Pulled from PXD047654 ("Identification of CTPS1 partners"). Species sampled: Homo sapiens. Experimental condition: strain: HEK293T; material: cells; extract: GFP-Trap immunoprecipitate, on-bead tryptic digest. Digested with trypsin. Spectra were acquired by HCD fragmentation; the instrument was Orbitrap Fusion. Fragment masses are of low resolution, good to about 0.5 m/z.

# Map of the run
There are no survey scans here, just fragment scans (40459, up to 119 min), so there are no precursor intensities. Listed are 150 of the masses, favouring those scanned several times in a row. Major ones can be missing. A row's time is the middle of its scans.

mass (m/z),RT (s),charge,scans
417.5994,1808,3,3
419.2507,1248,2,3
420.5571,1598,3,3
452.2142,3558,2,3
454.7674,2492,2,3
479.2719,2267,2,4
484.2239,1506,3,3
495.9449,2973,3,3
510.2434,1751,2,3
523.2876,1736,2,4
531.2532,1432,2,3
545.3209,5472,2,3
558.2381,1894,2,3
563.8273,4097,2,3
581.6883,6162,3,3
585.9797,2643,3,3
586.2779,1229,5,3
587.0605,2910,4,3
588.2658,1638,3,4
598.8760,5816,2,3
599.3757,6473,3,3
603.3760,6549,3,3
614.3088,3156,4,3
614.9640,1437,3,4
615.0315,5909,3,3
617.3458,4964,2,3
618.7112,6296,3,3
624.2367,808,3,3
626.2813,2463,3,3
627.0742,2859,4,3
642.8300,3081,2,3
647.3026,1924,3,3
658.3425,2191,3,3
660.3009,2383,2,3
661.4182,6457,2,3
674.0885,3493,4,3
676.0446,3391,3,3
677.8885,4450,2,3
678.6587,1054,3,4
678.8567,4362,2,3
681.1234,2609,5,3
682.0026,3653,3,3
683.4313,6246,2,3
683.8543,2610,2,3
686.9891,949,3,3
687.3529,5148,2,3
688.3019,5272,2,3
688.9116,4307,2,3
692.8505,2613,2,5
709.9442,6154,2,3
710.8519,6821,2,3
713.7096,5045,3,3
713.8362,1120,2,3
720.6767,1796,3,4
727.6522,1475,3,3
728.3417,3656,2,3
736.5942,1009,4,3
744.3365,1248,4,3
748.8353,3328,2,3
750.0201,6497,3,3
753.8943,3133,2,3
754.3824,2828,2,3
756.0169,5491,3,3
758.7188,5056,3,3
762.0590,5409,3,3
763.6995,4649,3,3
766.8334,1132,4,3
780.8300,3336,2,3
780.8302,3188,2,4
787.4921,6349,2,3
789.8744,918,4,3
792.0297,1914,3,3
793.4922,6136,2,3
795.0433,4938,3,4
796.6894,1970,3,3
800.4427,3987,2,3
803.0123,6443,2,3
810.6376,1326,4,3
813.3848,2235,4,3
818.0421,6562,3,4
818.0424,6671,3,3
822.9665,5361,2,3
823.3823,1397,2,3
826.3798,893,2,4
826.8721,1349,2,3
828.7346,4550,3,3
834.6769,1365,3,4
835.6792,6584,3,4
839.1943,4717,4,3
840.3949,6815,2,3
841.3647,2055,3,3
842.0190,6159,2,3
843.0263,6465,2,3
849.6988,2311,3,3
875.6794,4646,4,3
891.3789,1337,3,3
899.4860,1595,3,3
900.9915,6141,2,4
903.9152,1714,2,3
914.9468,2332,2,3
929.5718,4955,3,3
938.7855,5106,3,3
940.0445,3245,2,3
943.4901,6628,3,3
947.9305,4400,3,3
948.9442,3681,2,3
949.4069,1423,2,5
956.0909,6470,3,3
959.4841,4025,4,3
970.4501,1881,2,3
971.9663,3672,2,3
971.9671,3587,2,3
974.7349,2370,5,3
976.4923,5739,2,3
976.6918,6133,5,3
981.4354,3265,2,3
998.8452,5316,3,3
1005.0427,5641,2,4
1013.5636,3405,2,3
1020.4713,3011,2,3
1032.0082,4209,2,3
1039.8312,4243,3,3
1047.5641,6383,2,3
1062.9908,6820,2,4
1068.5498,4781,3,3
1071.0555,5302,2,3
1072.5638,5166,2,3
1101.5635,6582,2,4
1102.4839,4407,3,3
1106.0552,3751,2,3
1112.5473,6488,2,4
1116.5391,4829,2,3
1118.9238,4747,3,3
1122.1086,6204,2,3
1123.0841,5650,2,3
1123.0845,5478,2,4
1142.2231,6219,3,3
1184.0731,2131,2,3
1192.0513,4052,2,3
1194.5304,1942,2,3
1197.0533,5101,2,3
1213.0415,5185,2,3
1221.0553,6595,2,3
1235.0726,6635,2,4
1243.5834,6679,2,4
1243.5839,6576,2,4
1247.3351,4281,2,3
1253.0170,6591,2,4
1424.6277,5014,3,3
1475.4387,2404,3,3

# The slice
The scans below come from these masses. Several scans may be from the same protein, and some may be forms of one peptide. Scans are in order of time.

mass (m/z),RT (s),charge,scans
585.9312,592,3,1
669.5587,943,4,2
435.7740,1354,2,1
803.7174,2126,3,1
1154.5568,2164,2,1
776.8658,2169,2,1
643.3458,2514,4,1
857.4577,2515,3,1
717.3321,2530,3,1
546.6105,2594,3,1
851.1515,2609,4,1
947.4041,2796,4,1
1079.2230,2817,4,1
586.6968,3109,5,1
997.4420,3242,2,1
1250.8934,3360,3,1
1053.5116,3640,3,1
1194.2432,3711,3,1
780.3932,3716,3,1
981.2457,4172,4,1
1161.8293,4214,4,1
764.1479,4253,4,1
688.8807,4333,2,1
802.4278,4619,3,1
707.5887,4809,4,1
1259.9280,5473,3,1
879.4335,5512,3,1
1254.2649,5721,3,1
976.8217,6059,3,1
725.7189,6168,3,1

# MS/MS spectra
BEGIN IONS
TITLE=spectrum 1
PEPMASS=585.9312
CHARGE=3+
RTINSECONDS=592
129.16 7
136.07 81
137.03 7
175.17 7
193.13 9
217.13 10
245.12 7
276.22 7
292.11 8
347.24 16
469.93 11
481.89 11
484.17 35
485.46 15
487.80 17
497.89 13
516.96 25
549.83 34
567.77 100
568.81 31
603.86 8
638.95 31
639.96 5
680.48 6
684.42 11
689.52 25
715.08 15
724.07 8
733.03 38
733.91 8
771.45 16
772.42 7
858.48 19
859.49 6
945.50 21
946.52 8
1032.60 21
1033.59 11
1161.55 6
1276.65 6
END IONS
Explained peaks: 175.17 = y(1), 276.22 = y(2), 347.24 = y(3), 684.42 = y(6), 771.45 = y(7), 858.48 = y(8), 945.50 = y(9), 1032.60 = y(10), 516.96 = y(10)^2+, 1161.55 = y(11), 1276.65 = y(12), 638.95 = y(12)^2+, 689.52 = y(13)^2+, 733.03 = y(14)^2+, 129.16 = b(2), 292.11 = b(3), 680.48 = y(13)-H2O^2+, 724.07 = y(14)-H2O^2+, 484.17 = y(4) or b(10)-H2O^2+, 136.07 = imm. Y, 772.42 = y(7) isotope, 859.49 = y(8) isotope, 946.52 = y(9) isotope, 1033.59 = y(10) isotope
Proposed sequence: AGYSTDESSSSSLHATR
Confidence: 99%
From: RNA-binding protein FXR2 (FXR2, P51116)

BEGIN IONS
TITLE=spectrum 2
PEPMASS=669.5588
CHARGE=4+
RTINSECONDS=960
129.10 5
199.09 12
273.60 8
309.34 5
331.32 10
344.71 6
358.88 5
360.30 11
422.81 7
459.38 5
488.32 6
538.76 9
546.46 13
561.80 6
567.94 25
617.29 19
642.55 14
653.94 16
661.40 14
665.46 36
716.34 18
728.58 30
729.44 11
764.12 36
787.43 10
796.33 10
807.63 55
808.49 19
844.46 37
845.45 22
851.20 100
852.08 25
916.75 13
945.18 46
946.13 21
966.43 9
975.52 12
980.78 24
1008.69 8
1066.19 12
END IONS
Explained peaks: no assignments
Proposed sequence: no reliable match

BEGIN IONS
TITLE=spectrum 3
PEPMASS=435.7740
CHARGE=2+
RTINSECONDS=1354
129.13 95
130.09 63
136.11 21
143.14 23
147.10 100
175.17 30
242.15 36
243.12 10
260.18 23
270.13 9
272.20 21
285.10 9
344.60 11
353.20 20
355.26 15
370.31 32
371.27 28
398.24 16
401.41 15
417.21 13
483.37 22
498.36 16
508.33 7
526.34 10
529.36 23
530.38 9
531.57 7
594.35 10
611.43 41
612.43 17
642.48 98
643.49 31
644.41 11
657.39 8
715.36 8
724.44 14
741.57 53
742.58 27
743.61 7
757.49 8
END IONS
Explained peaks: 147.10 = y(1), 260.18 = y(2), 757.49 = y(7), 370.31 = b(3), 483.37 = b(4), 611.43 = b(6), 724.44 = b(7), 129.13 = y(1)-H2O, 353.20 = b(3)-NH3, 594.35 = b(6)-NH3, 242.15 = b(2) or y(2)-H2O, 612.43 = b(6) isotope
Proposed sequence: LKQIGALQ
Confidence: 75%
Other contenders: QLQQLLK [5%]; QLQQILK [5%]

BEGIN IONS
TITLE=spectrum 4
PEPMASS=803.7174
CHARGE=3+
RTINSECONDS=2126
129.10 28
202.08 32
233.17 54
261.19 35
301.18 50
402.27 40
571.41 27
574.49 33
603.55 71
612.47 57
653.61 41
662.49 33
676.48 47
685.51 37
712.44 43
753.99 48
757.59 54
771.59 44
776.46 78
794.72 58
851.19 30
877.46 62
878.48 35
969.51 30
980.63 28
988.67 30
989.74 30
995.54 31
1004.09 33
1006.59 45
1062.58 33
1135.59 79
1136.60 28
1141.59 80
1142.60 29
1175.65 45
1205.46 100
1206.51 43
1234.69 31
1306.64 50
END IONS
Explained peaks: 676.48 = y(6), 877.46 = y(8), 1006.59 = y(9), 1135.59 = y(10), 1234.69 = y(11), 261.19 = b(2), 1062.58 = b(10), 1175.65 = b(11), 129.10 = y(1)-H2O, 233.17 = a(2), 878.48 = y(8) isotope, 1136.60 = y(10) isotope
Proposed sequence: M[Oxidation]LSSEPKDSALVEESNGTLEEK
Confidence: 90%
From: tRNA (adenine(58)-N(1))-methyltransferase non-catalytic subunit TRM6 (TRMT6, Q9UJA5)

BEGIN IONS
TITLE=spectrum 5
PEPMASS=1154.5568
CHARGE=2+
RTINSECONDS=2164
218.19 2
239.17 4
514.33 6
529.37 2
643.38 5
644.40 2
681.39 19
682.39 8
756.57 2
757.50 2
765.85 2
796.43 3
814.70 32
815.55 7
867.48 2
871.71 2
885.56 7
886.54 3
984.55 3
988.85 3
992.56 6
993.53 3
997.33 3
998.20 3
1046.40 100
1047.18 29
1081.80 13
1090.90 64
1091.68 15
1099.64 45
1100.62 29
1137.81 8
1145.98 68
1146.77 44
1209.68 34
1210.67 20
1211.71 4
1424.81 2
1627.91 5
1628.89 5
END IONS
Explained peaks: 218.19 = y(2), 681.39 = y(6), 796.43 = y(7), 1209.68 = y(11), 514.33 = b(4), 643.38 = b(5), 756.57 = b(6), 885.56 = b(7), 984.55 = b(8), 1099.64 = b(9), 1627.91 = b(14), 814.70 = b(14)^2+, 1046.40 = b(18)^2+, 1081.80 = b(19)^2+, 239.17 = b(2)-NH3, 1424.81 = b(12)-NH3, 1145.98 = parent-H2O^2+, 644.40 = b(5) isotope, 682.39 = y(6) isotope, 886.54 = b(7) isotope, 1100.62 = b(9) isotope, 1210.67 = y(11) isotope, 1628.89 = b(14) isotope
Proposed sequence: VREEEIEVDSRVADNSFDAK
Confidence: 99%
From: Nucleolar and coiled-body phosphoprotein 1 (NOLC1, Q14978)

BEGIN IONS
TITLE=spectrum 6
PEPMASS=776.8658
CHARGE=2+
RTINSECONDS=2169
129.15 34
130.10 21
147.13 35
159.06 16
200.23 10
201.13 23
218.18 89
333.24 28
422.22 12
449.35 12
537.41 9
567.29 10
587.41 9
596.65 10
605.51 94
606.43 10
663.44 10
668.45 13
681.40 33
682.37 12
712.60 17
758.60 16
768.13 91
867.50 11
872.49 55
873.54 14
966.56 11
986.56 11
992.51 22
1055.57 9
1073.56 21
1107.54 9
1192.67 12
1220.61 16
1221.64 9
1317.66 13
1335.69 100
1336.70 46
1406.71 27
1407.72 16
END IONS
Compared with scan 5, this peptide measures about 755.38 Da lighter. Recurring here: that scan's y(2) and y(6). Shifted by that mass: scan 5's b(14) to 872.49 (b(8) here).
Explained peaks: 147.13 = y(1), 218.18 = y(2), 333.24 = y(3), 567.29 = y(5), 681.40 = y(6), 867.50 = y(8), 966.56 = y(9), 605.51 = y(11)^2+, 712.60 = y(13)^2+, 587.41 = b(5), 872.49 = b(8), 986.56 = b(9), 1073.56 = b(10), 537.41 = b(10)^2+, 1220.61 = b(11), 1335.69 = b(12), 1406.71 = b(13), 129.15 = y(1)-H2O, 200.23 = y(2)-H2O, 668.45 = b(6)-H2O, 1055.57 = b(10)-H2O, 1317.66 = b(12)-H2O, 201.13 = a(2) or y(2)-NH3, 1192.67 = y(11)-NH3 or a(11), 768.13 = parent-H2O^2+, 682.37 = y(6) isotope, 873.54 = b(8) isotope, 1221.64 = b(11) isotope, 1336.70 = b(12) isotope, 1407.72 = b(13) isotope
Proposed sequence: EVDSRVADNSFDAK
Confidence: 99%
From: Nucleolar and coiled-body phosphoprotein 1 (NOLC1, Q14978)

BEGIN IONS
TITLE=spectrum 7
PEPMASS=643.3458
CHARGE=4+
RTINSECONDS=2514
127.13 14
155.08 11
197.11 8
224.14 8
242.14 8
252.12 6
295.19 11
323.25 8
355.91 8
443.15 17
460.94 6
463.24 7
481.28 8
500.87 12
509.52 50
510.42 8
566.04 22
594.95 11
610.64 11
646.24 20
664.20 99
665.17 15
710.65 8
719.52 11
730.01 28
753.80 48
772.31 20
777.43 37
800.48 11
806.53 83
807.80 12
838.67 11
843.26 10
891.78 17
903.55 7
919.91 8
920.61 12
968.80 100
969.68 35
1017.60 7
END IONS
Explained peaks: 355.91 = y(6)^2+, 920.61 = y(8), 460.94 = y(8)^2+, 1017.60 = y(9), 509.52 = y(9)^2+, 566.04 = y(10)^2+, 664.20 = y(12)^2+, 807.80 = y(15)^2+, 843.26 = y(16)^2+, 891.78 = y(17)^2+, 594.95 = y(17)^3+, 919.91 = y(18)^2+, 968.80 = y(19)^2+, 646.24 = y(19)^3+, 730.01 = y(22)^3+, 753.80 = y(23)^3+, 838.67 = y(26)^3+, 155.08 = b(2), 242.14 = b(3), 903.55 = y(8)-NH3, 719.52 = y(13)-H2O^2+, 224.14 = b(3)-H2O, 295.19 = b(4)-H2O, 127.13 = a(2), 772.31 = y(14)^2+ or b(10)-NH3, 777.43 = b(18)^2+ or y(24)^3+, 806.53 = y(25)^3+ or y(7)-NH3
Proposed sequence: GPSAAGGHPGPAASEPVLPPLPGPQRR
Confidence: 99%
From: PIDD1 alternative open reading frame protein (PIDD1, C0HMD6)

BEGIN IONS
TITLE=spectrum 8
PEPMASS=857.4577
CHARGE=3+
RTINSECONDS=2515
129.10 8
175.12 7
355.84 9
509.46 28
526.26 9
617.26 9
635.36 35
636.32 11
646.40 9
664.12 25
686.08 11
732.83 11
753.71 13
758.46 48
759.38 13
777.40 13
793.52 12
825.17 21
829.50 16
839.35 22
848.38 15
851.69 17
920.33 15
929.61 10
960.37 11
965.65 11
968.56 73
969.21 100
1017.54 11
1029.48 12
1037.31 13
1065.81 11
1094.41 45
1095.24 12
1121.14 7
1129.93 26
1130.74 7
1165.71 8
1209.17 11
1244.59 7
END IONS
Same neutral mass as scan 7, at another charge and at about the same time. Shared peaks include scan 7's y(6)^2+, y(9), y(12)^2+, y(19)^2+, y(19)^3+ and y(23)^3+.
Explained peaks: 175.12 = y(1), 355.84 = y(6)^2+, 1017.54 = y(9), 664.12 = y(12)^2+, 968.56 = y(19)^2+, 646.40 = y(19)^3+, 1037.31 = y(20)^2+, 1065.81 = y(21)^2+, 1094.41 = y(22)^2+, 1129.93 = y(23)^2+, 753.71 = y(23)^3+, 635.36 = b(8), 1244.59 = b(15), 617.26 = b(8)-H2O, 777.40 = b(18)^2+ or y(24)^3+, 920.33 = y(18)^2+ or y(8), 851.69 = parent-H2O^3+, 636.32 = b(8) isotope
Proposed sequence: GPSAAGGHPGPAASEPVLPPLPGPQRR
Confidence: 90%
From: PIDD1 alternative open reading frame protein (PIDD1, C0HMD6)

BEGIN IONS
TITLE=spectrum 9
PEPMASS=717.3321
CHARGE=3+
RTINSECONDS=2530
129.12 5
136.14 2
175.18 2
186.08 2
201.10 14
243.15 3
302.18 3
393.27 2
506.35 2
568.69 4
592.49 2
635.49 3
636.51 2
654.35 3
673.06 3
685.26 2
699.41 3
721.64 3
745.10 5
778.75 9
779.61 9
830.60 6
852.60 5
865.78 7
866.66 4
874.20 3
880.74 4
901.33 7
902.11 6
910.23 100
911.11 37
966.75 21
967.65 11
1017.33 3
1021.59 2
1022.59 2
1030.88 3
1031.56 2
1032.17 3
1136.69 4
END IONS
Explained peaks: 393.27 = b(3), 506.35 = b(4), 635.49 = b(5), 721.64 = b(11)^2+, 778.75 = b(12)^2+, 852.60 = b(13)^2+, 910.23 = b(14)^2+, 966.75 = b(15)^2+, 1030.88 = b(16)^2+, 201.10 = y(2)-H2O, 129.12 = a(1), 136.14 = imm. Y
Proposed sequence: RHVLEYNEERDDFDLEA
Confidence: 99%
From: U3 small nucleolar ribonucleoprotein protein IMP3 (IMP3, Q9NV31)

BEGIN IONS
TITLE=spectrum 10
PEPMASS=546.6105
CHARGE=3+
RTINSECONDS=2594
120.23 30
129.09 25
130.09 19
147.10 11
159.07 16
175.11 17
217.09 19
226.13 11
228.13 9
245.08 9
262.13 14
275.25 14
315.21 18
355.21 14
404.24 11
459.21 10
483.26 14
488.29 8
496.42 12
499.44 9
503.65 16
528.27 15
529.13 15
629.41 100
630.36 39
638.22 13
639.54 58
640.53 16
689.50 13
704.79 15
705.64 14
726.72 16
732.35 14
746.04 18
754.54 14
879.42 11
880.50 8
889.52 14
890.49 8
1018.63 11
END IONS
Explained peaks: 147.10 = y(1), 275.25 = y(2), 404.24 = y(3), 629.41 = y(5), 315.21 = y(5)^2+, 889.52 = y(7), 1018.63 = y(8), 638.22 = y(11)^2+, 746.04 = y(13)^2+, 262.13 = b(2), 129.09 = y(1)-H2O, 245.08 = b(2)-NH3, 496.42 = b(9)-H2O^2+, 120.23 = imm. F, 630.36 = y(5) isotope, 890.49 = y(7) isotope
Proposed sequence: FNTDAAEFIPQEKK
Confidence: 99%
From: Transcriptional repressor NF-X1 (NFX1, Q12986)

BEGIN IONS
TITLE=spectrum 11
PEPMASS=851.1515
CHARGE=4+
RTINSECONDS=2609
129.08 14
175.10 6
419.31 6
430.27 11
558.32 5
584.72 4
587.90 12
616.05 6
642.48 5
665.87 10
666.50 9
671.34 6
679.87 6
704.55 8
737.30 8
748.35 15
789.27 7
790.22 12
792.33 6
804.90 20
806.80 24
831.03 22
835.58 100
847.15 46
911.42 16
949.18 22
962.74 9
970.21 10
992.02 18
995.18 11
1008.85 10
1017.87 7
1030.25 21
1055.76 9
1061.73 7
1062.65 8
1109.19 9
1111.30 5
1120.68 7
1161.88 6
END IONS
Explained peaks: no assignments
Proposed sequence: no reliable match

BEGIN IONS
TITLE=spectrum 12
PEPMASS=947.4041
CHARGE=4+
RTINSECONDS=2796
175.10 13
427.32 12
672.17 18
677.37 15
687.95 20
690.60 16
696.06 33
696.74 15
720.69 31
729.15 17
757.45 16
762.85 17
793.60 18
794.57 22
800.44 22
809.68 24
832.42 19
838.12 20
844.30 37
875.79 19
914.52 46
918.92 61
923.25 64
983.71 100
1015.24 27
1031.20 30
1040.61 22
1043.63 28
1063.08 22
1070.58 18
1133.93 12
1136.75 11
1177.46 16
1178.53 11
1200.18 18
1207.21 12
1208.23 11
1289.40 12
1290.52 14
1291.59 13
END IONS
Explained peaks: 175.10 = y(1), 672.17 = y(11)^2+, 729.15 = y(12)^2+, 844.30 = y(14)^2+, 1015.24 = y(17)^2+, 677.37 = y(17)^3+, 696.06 = y(18)^3+, 1177.46 = b(11), 1290.52 = b(12), 1200.18 = y(21)-H3PO4^2+, 914.52 = y(25)-H3PO4^3+, 793.60 = y(13)^2+ or b(14)^2+, 800.44 = b(7)-NH3 or y(21)-H3PO4^3+, 1043.63 = y(8) or y(18)^2+, 923.25 = parent-H3PO4^4+, 1178.53 = b(11) isotope, 1291.59 = b(12) isotope
Proposed sequence: TDEDRTVMDGGLES[Phospho]DGPNMTENGLEDESRPQRR
Confidence: 70%
Other contenders: TDEDRTVMDGGLESDGPNMT[Phospho]ENGLEDESRPQRR [10%]
The doubt is over which residue is modified.
From: RNA-binding protein FXR2 (FXR2, P51116), if the peptide is right

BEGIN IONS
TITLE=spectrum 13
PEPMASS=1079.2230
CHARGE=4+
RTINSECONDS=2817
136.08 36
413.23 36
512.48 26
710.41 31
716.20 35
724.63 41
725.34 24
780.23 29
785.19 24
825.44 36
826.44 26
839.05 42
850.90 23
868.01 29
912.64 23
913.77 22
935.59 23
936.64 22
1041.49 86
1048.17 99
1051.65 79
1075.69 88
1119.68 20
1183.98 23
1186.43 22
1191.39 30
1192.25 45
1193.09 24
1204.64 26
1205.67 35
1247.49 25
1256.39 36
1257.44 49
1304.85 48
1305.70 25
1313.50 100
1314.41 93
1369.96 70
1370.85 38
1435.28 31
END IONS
Explained peaks: 935.59 = y(8), 1119.68 = y(10), 868.01 = y(15)^2+, 1191.39 = y(21)^2+, 1256.39 = y(22)^2+, 1313.50 = y(23)^2+, 1369.96 = y(24)^2+, 413.23 = b(4), 710.41 = b(7), 825.44 = b(8), 912.64 = b(9), 1041.49 = b(10), 1204.64 = b(11), 724.63 = b(13)^2+, 512.48 = b(10)-H2O^2+, 136.08 = imm. Y
Proposed sequence: HSTSPSLDSEYNEELNEDDSQSDEKDQDAIETDAMIKK
Confidence: 90%
From: Replication factor C subunit 1 (RFC1, P35251)

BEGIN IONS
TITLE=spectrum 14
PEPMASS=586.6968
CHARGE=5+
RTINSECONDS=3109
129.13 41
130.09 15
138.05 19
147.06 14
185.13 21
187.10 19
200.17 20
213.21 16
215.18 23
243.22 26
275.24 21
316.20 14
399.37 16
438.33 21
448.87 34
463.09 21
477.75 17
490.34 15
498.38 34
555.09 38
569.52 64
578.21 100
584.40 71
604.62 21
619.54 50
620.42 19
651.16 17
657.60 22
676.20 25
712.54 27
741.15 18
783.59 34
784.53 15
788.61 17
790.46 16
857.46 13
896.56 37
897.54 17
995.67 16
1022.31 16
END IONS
Explained peaks: 147.06 = y(1), 275.24 = y(2), 138.05 = y(2)^2+, 584.40 = y(5), 712.54 = y(6), 783.59 = y(7), 896.56 = y(8), 448.87 = y(8)^2+, 995.67 = y(9), 498.38 = y(9)^2+, 555.09 = y(10)^2+, 619.54 = y(11)^2+, 676.20 = y(12)^2+, 463.09 = b(4), 1022.31 = b(9), 790.46 = b(14)^2+, 129.13 = y(1)-H2O, 316.20 = b(3)-H2O, 784.53 = y(7) isotope, 897.54 = y(8) isotope
Proposed sequence: AM[Oxidation]DEMNGKEIEGEEIEIVLAKPPDKK
Confidence: 85%
Other contenders: AMDEM[Oxidation]NGKEIEGEEIEIVLAKPPDKK [10%]
The doubt is over which residue is modified.
From: Heterogeneous nuclear ribonucleoprotein R (HNRNPR, O43390)

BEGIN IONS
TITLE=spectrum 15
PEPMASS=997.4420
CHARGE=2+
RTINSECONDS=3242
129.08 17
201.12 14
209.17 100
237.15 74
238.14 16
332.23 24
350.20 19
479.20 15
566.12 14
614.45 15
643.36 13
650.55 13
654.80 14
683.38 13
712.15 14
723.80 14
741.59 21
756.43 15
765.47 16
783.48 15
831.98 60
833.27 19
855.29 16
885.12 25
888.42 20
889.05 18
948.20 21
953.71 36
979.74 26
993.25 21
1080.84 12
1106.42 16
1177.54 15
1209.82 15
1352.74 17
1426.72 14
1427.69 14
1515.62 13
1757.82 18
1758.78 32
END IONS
Against scan 9, the neutral mass is about 156.11 Da lighter. Shifted by that mass, divided by the ion's charge: that scan's b(3) to 237.15 (b(2) here), b(4) to 350.20 (b(3) here), b(5) to 479.20 (b(4) here), b(11)^2+ to 643.36 (b(10)^2+ here), b(14)^2+ to 831.98 (b(13)^2+ here).
Explained peaks: 1352.74 = y(11), 1515.62 = y(12), 237.15 = b(2), 350.20 = b(3), 479.20 = b(4), 756.43 = b(6), 643.36 = b(10)^2+, 831.98 = b(13)^2+, 888.42 = b(14)^2+, 201.12 = y(2)-H2O, 1758.78 = b(14)-NH3, 209.17 = a(2), 614.45 = a(5), 332.23 = y(3) or b(3)-H2O, 1757.82 = y(14) or b(14)-H2O
Proposed sequence: HVLEYNEERDDFDLEA
Confidence: 99%
From: U3 small nucleolar ribonucleoprotein protein IMP3 (IMP3, Q9NV31)

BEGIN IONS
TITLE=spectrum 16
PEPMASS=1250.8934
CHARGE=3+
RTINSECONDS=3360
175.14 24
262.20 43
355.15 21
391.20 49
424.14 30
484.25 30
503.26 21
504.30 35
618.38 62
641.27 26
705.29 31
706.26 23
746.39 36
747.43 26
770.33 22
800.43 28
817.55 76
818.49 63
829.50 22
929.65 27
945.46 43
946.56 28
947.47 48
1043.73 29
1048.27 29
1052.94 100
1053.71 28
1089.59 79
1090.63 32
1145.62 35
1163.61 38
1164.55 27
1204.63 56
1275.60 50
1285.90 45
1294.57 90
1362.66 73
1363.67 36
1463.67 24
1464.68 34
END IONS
Explained peaks: 175.14 = y(1), 262.20 = y(2), 504.30 = y(4), 618.38 = y(5), 746.39 = y(6), 817.55 = y(7), 945.46 = y(8), 1089.59 = y(10), 1204.63 = y(11), 1275.60 = y(12), 1362.66 = y(13), 1463.67 = y(14), 1052.94 = y(21)^2+, 1294.57 = y(26)^2+, 705.29 = b(7), 947.47 = b(9), 1163.61 = b(11), 1043.73 = y(21)-H2O^2+, 391.20 = y(3) or b(4), 800.43 = b(8)-H2O or y(7)-NH3, 1090.63 = y(10) isotope, 1164.55 = b(11) isotope, 1363.67 = y(13) isotope
Proposed sequence: MATSQADIETDPGISEPDGATAQTSADGSQAQNLESR as its M+1 isotope
Confidence: 75%
Other contenders: MATSQADIETDPGISEPDGATAQ[Deamidated]TSADGSQAQNLESR [10%]
The extra dalton could be deamidation or an isotope peak.
From: Melanoma-associated antigen D1 (MAGED1, Q9Y5V3)

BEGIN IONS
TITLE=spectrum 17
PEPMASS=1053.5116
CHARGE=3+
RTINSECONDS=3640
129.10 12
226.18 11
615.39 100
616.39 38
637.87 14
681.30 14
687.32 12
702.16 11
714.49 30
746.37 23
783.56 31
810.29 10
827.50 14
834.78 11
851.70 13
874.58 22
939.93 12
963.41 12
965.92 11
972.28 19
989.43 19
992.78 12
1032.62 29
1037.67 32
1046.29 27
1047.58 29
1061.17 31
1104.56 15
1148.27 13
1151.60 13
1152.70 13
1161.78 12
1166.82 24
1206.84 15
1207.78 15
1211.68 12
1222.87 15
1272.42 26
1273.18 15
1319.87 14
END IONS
Explained peaks: 615.39 = y(5), 714.49 = y(6), 827.50 = y(7), 1037.67 = y(9), 1151.60 = y(10), 834.78 = y(14)^2+, 963.41 = y(16)^2+, 1206.84 = y(20)^2+, 874.58 = b(7), 989.43 = b(8), 1104.56 = b(9), 681.30 = b(11)^2+, 810.29 = b(13)^2+, 1061.17 = b(17)^2+, 1222.87 = b(20)^2+, 1272.42 = b(21)^2+, 129.10 = y(1)-H2O, 1047.58 = parent-H2O^3+, 616.39 = y(5) isotope
Proposed sequence: M[Oxidation]RLTEVQDDKEEEEEENPLLVPLEEK as its M+1 isotope
Confidence: 98%
From: pre-rRNA 2'-O-ribose RNA methyltransferase FTSJ3 (FTSJ3, Q8IY81)

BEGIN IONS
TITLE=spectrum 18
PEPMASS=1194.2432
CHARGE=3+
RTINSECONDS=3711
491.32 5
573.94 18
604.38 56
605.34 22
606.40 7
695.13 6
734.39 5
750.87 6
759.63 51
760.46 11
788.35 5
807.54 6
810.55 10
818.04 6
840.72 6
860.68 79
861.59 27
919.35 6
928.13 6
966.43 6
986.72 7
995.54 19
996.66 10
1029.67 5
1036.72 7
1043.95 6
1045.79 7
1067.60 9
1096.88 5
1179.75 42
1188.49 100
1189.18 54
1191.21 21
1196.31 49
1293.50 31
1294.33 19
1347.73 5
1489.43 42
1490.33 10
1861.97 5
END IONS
Explained peaks: 491.32 = y(5), 604.38 = y(6), 573.94 = y(11)^2+, 695.13 = y(13)^2+, 759.63 = y(14)^2+, 860.68 = y(16)^2+, 1293.50 = y(25)^2+, 986.72 = y(28)^3+, 1029.67 = y(29)^3+, 995.54 = b(9), 996.66 = b(9) isotope
Proposed sequence: VGHVTERTDASSASSFLDSDELERTGIDLGTTGR as its M+1 isotope
Confidence: 35%
From: RNA-binding protein 39 (RBM39, Q14498), if the peptide is right

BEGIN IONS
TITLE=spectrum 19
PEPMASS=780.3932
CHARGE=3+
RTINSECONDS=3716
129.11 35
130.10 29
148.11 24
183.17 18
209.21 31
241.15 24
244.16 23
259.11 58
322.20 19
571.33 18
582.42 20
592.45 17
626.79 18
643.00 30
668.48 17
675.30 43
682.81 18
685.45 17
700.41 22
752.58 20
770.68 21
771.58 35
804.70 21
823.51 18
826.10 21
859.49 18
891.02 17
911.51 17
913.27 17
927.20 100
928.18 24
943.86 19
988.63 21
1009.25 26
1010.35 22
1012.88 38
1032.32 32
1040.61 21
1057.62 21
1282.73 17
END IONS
Explained peaks: 148.11 = y(1), 1057.62 = y(9), 771.58 = y(13)^2+, 129.11 = b(2), 571.33 = b(7), 911.51 = b(10), 1040.61 = b(11), 1282.73 = b(13), 685.45 = b(14)^2+, 927.20 = b(18)^2+, 1032.32 = b(20)^2+, 259.11 = y(2)-H2O
Proposed sequence: AGAAGKDLLNELESPKEEPIEE
Confidence: 90%
From: WD repeat-containing protein 11 (WDR11, Q9BZH6)

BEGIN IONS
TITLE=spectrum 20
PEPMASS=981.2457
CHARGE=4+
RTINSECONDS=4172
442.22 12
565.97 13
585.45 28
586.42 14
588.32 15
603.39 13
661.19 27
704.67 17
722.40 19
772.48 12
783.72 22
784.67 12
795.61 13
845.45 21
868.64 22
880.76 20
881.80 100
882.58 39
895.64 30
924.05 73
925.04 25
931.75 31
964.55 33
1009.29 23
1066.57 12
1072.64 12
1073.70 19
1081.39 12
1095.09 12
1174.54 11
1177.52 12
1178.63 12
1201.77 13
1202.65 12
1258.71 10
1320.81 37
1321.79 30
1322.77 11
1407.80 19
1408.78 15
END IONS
Explained peaks: 585.45 = y(5), 722.40 = y(6), 1320.81 = y(12), 661.19 = y(12)^2+, 1407.80 = y(13), 704.67 = y(13)^2+, 783.72 = y(15)^2+, 881.80 = y(17)^2+, 1009.29 = y(20)^2+, 931.75 = y(28)^3+, 603.39 = b(6), 845.45 = b(8), 1073.70 = b(10), 565.97 = b(11)^2+, 1201.77 = b(12), 868.64 = b(17)^2+, 1081.39 = b(22)^2+, 586.42 = y(5) isotope, 1202.65 = b(12) isotope, 1321.79 = y(12) isotope, 1408.78 = y(13) isotope
Proposed sequence: NRGAGFNQNNGAGSENFGLGVVPVSASPSSVEVHPVLEK
Confidence: 90%
From: YTH domain-containing family protein 3 (YTHDF3, Q7Z739)

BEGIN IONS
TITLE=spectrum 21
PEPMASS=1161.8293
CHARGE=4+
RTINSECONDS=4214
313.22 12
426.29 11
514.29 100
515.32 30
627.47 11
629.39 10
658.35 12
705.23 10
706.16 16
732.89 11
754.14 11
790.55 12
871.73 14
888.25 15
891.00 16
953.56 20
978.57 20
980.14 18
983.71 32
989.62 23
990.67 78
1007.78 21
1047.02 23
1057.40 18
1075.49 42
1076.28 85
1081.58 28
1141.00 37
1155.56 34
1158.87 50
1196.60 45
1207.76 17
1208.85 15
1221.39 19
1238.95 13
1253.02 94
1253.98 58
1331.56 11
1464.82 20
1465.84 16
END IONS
Explained peaks: no assignments
Proposed sequence: not identified

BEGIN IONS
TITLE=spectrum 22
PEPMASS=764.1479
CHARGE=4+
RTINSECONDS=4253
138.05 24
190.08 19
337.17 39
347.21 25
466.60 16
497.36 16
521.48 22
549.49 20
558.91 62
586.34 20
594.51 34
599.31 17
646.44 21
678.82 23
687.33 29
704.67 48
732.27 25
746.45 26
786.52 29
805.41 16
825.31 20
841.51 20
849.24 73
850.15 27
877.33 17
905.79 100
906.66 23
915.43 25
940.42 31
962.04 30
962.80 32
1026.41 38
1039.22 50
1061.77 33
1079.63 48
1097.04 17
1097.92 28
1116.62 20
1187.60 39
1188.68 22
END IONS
Explained peaks: 704.67 = y(13)^2+, 805.41 = y(15)^2+, 849.24 = y(16)^2+, 905.79 = y(17)^2+, 962.04 = y(18)^2+, 1026.41 = y(19)^2+, 1061.77 = y(20)^2+, 1097.04 = y(21)^2+, 841.51 = y(24)^3+, 646.44 = b(6), 915.43 = b(9)-NH3, 347.21 = y(3) or b(3)
Proposed sequence: AM[Oxidation]QADISQAAQILSSDPSRTHQALGILSK
Confidence: 90%
From: Lamina-associated polypeptide 2, isoform alpha (TMPO, P42166)

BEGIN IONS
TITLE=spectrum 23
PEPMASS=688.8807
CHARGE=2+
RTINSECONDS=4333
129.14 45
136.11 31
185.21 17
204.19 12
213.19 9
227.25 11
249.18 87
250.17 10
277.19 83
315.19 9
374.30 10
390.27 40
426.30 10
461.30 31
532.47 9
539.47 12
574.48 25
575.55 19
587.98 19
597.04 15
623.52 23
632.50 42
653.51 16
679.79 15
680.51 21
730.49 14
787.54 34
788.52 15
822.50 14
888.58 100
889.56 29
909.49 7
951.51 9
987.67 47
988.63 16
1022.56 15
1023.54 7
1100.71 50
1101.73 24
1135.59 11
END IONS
Explained peaks: no assignments
Proposed sequence: no peptide assigned

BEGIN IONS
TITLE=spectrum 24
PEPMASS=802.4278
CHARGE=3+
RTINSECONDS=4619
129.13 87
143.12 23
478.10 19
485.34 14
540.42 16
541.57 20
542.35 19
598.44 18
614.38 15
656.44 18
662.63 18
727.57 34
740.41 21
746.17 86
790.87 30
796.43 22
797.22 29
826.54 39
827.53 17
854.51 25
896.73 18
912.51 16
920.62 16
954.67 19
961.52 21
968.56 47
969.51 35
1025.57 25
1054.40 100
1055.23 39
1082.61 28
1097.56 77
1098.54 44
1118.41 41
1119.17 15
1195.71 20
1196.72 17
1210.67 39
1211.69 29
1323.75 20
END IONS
Explained peaks: 854.51 = y(7), 968.56 = y(8), 1097.56 = y(9), 1210.67 = y(10), 1323.75 = y(11), 662.63 = y(11)^2+, 790.87 = y(13)^2+, 896.73 = y(15)^2+, 1025.57 = y(17)^2+, 1054.40 = y(18)^2+, 1118.41 = y(19)^2+, 746.17 = y(19)^3+, 485.34 = b(5), 614.38 = b(6), 727.57 = b(7), 826.54 = b(8), 954.67 = b(9), 478.10 = b(9)^2+, 1082.61 = b(10), 1195.71 = b(11), 598.44 = b(11)^2+, 129.13 = y(1)-H2O, 143.12 = a(2), 796.43 = parent-H2O^3+, 827.53 = b(8) isotope, 969.51 = y(8) isotope, 1098.54 = y(9) isotope, 1196.72 = b(11) isotope, 1211.69 = y(10) isotope
Proposed sequence: GIKGEEIVQQLIENSTTFRDK
Confidence: 99%
From: tRNA (adenine(58)-N(1))-methyltransferase non-catalytic subunit TRM6 (TRMT6, Q9UJA5)

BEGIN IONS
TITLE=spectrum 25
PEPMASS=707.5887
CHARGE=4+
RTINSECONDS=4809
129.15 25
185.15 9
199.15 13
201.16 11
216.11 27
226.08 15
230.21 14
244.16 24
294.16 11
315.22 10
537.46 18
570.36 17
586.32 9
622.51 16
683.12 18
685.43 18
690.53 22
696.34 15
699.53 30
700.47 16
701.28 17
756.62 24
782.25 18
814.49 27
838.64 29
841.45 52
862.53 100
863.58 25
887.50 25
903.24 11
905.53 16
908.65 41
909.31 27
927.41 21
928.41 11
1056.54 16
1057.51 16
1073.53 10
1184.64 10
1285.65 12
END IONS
Explained peaks: 294.16 = y(2), 570.36 = y(4), 685.43 = y(5), 927.41 = y(7), 1056.54 = y(8), 1184.64 = y(9), 1285.65 = y(10), 756.62 = y(12)^2+, 838.64 = y(21)^3+, 862.53 = y(22)^3+, 905.53 = y(23)^3+, 244.16 = b(2), 315.22 = b(3), 129.15 = y(1)-H2O, 226.08 = b(2)-H2O, 216.11 = a(2), 928.41 = y(7) isotope
Proposed sequence: NEANGRETTEVDLLTKELEDFEM[Oxidation]K
Confidence: 99%
From: ATP-binding cassette sub-family F member 2 (ABCF2, Q9UG63)

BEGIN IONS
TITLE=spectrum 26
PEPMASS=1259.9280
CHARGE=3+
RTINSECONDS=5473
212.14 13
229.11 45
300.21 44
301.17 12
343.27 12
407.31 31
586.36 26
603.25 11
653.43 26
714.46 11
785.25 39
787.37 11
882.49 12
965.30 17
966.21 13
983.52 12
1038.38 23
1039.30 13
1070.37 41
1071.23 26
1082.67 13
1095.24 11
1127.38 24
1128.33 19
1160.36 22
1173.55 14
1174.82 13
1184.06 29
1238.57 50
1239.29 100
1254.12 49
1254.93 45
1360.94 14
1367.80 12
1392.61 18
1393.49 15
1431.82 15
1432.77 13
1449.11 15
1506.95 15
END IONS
Explained peaks: 407.31 = y(3), 653.43 = y(5), 882.49 = y(7), 983.52 = y(8), 1082.67 = y(9), 1431.82 = y(12), 785.25 = y(13)^2+, 965.30 = y(17)^2+, 1070.37 = y(19)^2+, 1127.38 = y(20)^2+, 1392.61 = y(25)^2+, 1506.95 = y(27)^2+, 1160.36 = y(31)^3+, 229.11 = b(2), 300.21 = b(3), 603.25 = b(6), 212.14 = b(2)-NH3, 586.36 = b(6)-NH3, 1184.06 = y(21)^2+ or y(32)^3+, 1449.11 = b(27)^2+ or y(26)^2+, 1254.12 = parent-H2O^3+, 1432.77 = y(12) isotope
Proposed sequence: NNASTDYDLSDKSIN[Deamidated]PLGGFVHYGEVTNDFVM[Oxidation]LK
Confidence: 25%
Other contenders: NNASTDYDLSDKSINPLGGFVHYGEVTNDFVM[Oxidation]LK as its M+1 isotope [5%]
From: Large ribosomal subunit protein uL3 (RPL3, P39023), if the peptide is right

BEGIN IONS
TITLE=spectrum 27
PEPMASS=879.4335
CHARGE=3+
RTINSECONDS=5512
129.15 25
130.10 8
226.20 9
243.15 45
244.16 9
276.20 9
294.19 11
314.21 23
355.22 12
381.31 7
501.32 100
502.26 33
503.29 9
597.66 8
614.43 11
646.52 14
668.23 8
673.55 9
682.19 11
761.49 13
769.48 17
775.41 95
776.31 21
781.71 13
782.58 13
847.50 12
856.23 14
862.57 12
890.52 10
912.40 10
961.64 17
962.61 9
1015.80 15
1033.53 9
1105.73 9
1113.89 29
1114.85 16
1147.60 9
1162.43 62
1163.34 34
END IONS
Explained peaks: 276.20 = y(2), 501.32 = y(4), 614.43 = y(5), 761.49 = y(6), 381.31 = y(6)^2+, 890.52 = y(7), 961.64 = y(8), 1147.60 = y(10), 682.19 = y(12)^2+, 1015.80 = y(18)^2+, 1113.89 = y(20)^2+, 1162.43 = y(21)^2+, 775.41 = y(21)^3+, 243.15 = b(2), 314.21 = b(3), 129.15 = y(1)-H2O, 502.26 = y(4) isotope, 962.61 = y(8) isotope
Proposed sequence: [Acetyl]-AEAPPVSGTFKFNTDAAEFIPQEK
Confidence: 99%
From: Transcriptional repressor NF-X1 (NFX1, Q12986)

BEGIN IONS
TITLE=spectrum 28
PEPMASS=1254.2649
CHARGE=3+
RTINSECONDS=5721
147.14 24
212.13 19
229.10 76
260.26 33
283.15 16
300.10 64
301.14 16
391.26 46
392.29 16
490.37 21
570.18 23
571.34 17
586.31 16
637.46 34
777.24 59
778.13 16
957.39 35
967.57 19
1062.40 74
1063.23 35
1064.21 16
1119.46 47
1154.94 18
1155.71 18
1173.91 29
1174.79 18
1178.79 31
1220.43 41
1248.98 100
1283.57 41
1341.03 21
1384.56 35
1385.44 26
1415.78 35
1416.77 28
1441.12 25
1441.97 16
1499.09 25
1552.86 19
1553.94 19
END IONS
Explained peaks: 147.14 = y(1), 260.26 = y(2), 391.26 = y(3), 490.37 = y(4), 637.46 = y(5), 967.57 = y(8), 1415.78 = y(12), 1552.86 = y(13), 957.39 = y(17)^2+, 1062.40 = y(19)^2+, 1119.46 = y(20)^2+, 1341.03 = y(24)^2+, 1384.56 = y(25)^2+, 1441.12 = y(26)^2+, 1154.94 = y(31)^3+, 229.10 = b(2), 300.10 = b(3), 1173.91 = b(22)^2+, 212.13 = b(2)-NH3, 283.15 = b(3)-NH3, 586.31 = b(6)-NH3, 1283.57 = b(24)^2+ or y(23)^2+, 392.29 = y(3) isotope, 1416.77 = y(12) isotope, 1553.94 = y(13) isotope
Proposed sequence: NNASTDYDLSDKSINPLGGFVHYGEVTNDFVMLK
Confidence: 99%
From: Large ribosomal subunit protein uL3 (RPL3, P39023)

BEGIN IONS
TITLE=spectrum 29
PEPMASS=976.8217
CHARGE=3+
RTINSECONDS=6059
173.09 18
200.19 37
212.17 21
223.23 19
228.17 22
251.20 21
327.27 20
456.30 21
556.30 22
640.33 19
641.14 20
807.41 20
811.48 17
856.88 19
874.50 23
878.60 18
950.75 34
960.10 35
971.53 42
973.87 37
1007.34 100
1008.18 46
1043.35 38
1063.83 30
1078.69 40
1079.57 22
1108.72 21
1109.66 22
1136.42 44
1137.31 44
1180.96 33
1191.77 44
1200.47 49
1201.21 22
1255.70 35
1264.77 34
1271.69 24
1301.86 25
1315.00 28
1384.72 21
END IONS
Explained peaks: 874.50 = y(7), 1108.72 = y(9), 1271.69 = y(10), 1384.72 = y(11), 807.41 = y(13)^2+, 950.75 = y(16)^2+, 1043.35 = y(18)^2+, 1078.69 = y(19)^2+, 1136.42 = y(20)^2+, 1200.47 = y(21)^2+, 1315.00 = y(23)^2+, 173.09 = b(2), 200.19 = y(2)-H2O, 212.17 = b(3)-H2O, 640.33 = b(7)-H2O, 641.14 = b(7)-NH3
Proposed sequence: ATGATQQDANASSLLDIYSFWLNRSAK
Confidence: 90%
From: a variant or close relative of Nucleolar and coiled-body phosphoprotein 1 (NOLC1, Q14978)

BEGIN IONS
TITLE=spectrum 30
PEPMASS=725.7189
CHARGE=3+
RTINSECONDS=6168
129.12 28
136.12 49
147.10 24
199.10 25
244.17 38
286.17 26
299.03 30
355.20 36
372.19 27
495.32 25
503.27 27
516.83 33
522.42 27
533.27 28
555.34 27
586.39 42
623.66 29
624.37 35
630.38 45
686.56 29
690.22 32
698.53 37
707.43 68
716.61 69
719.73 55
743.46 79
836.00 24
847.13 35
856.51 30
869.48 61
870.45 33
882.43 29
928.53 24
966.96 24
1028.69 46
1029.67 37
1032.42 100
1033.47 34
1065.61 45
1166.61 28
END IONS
Explained peaks: no assignments
Proposed sequence: none found

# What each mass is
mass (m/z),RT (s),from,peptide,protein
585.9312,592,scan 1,AGYSTDESSSSSLHATR,FXR2
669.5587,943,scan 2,not assigned,-
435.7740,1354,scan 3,LKQIGALQ (uncertain),-
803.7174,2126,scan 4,M[Oxidation]LSSEPKDSALVEESNGTLEEK,TRMT6
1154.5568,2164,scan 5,VREEEIEVDSRVADNSFDAK,NOLC1
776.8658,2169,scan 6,EVDSRVADNSFDAK,NOLC1
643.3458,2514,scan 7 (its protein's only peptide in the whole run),GPSAAGGHPGPAASEPVLPPLPGPQRR,PIDD1 (rests on one peptide)
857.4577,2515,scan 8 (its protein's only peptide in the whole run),GPSAAGGHPGPAASEPVLPPLPGPQRR,PIDD1 (rests on one peptide)
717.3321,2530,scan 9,RHVLEYNEERDDFDLEA,IMP3
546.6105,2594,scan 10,FNTDAAEFIPQEKK,NFX1
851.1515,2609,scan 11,not assigned,-
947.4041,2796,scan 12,TDEDRTVMDGGLES[Phospho]DGPNMTENGLEDESRPQRR (uncertain),"FXR2, if the peptide is right"
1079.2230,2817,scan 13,HSTSPSLDSEYNEELNEDDSQSDEKDQDAIETDAMIKK,RFC1
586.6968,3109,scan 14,AM[Oxidation]DEMNGKEIEGEEIEIVLAKPPDKK (site uncertain),HNRNPR
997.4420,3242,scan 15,HVLEYNEERDDFDLEA,IMP3
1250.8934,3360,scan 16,MATSQADIETDPGISEPDGATAQTSADGSQAQNLESR as its M+1 isotope (uncertain),MAGED1
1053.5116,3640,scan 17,M[Oxidation]RLTEVQDDKEEEEEENPLLVPLEEK as its M+1 isotope,FTSJ3
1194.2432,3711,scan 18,VGHVTERTDASSASSFLDSDELERTGIDLGTTGR as its M+1 isotope (only a guess),"RBM39, if the peptide is right"
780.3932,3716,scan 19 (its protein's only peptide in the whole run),AGAAGKDLLNELESPKEEPIEE,WDR11 (rests on one peptide)
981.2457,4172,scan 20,NRGAGFNQNNGAGSENFGLGVVPVSASPSSVEVHPVLEK,YTHDF3
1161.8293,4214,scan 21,not assigned,-
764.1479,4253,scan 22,AM[Oxidation]QADISQAAQILSSDPSRTHQALGILSK,TMPO
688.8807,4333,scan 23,not assigned,-
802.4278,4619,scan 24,GIKGEEIVQQLIENSTTFRDK,TRMT6
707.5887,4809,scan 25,NEANGRETTEVDLLTKELEDFEM[Oxidation]K,ABCF2
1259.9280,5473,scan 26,NNASTDYDLSDKSIN[Deamidated]PLGGFVHYGEVTNDFVM[Oxidation]LK (only a guess),"RPL3, if the peptide is right"
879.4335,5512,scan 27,[Acetyl]-AEAPPVSGTFKFNTDAAEFIPQEK,NFX1
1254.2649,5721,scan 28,NNASTDYDLSDKSINPLGGFVHYGEVTNDFVMLK,RPL3
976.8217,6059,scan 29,ATGATQQDANASSLLDIYSFWLNRSAK,a variant or close relative of NOLC1
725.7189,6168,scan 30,not assigned,-

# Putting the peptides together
- Scans 4 and 24: 2 peptides of tRNA (adenine(58)-N(1))-methyltransferase non-catalytic subunit TRM6 (TRMT6, Q9UJA5). These scans cover residues 118-138 and 274-295 of its 497 residues.
- Scans 5, 6 and 29: 3 peptides of Nucleolar and coiled-body phosphoprotein 1 (NOLC1, Q14978) or of its close relatives.
- Scans 9 and 15: 2 peptides of U3 small nucleolar ribonucleoprotein protein IMP3 (IMP3, Q9NV31). These scans cover residues 168-184 of its 184 residues.
- Scans 10 and 27: 2 peptides of Transcriptional repressor NF-X1 (NFX1, Q12986). These scans cover residues 2-26 of its 1120 residues.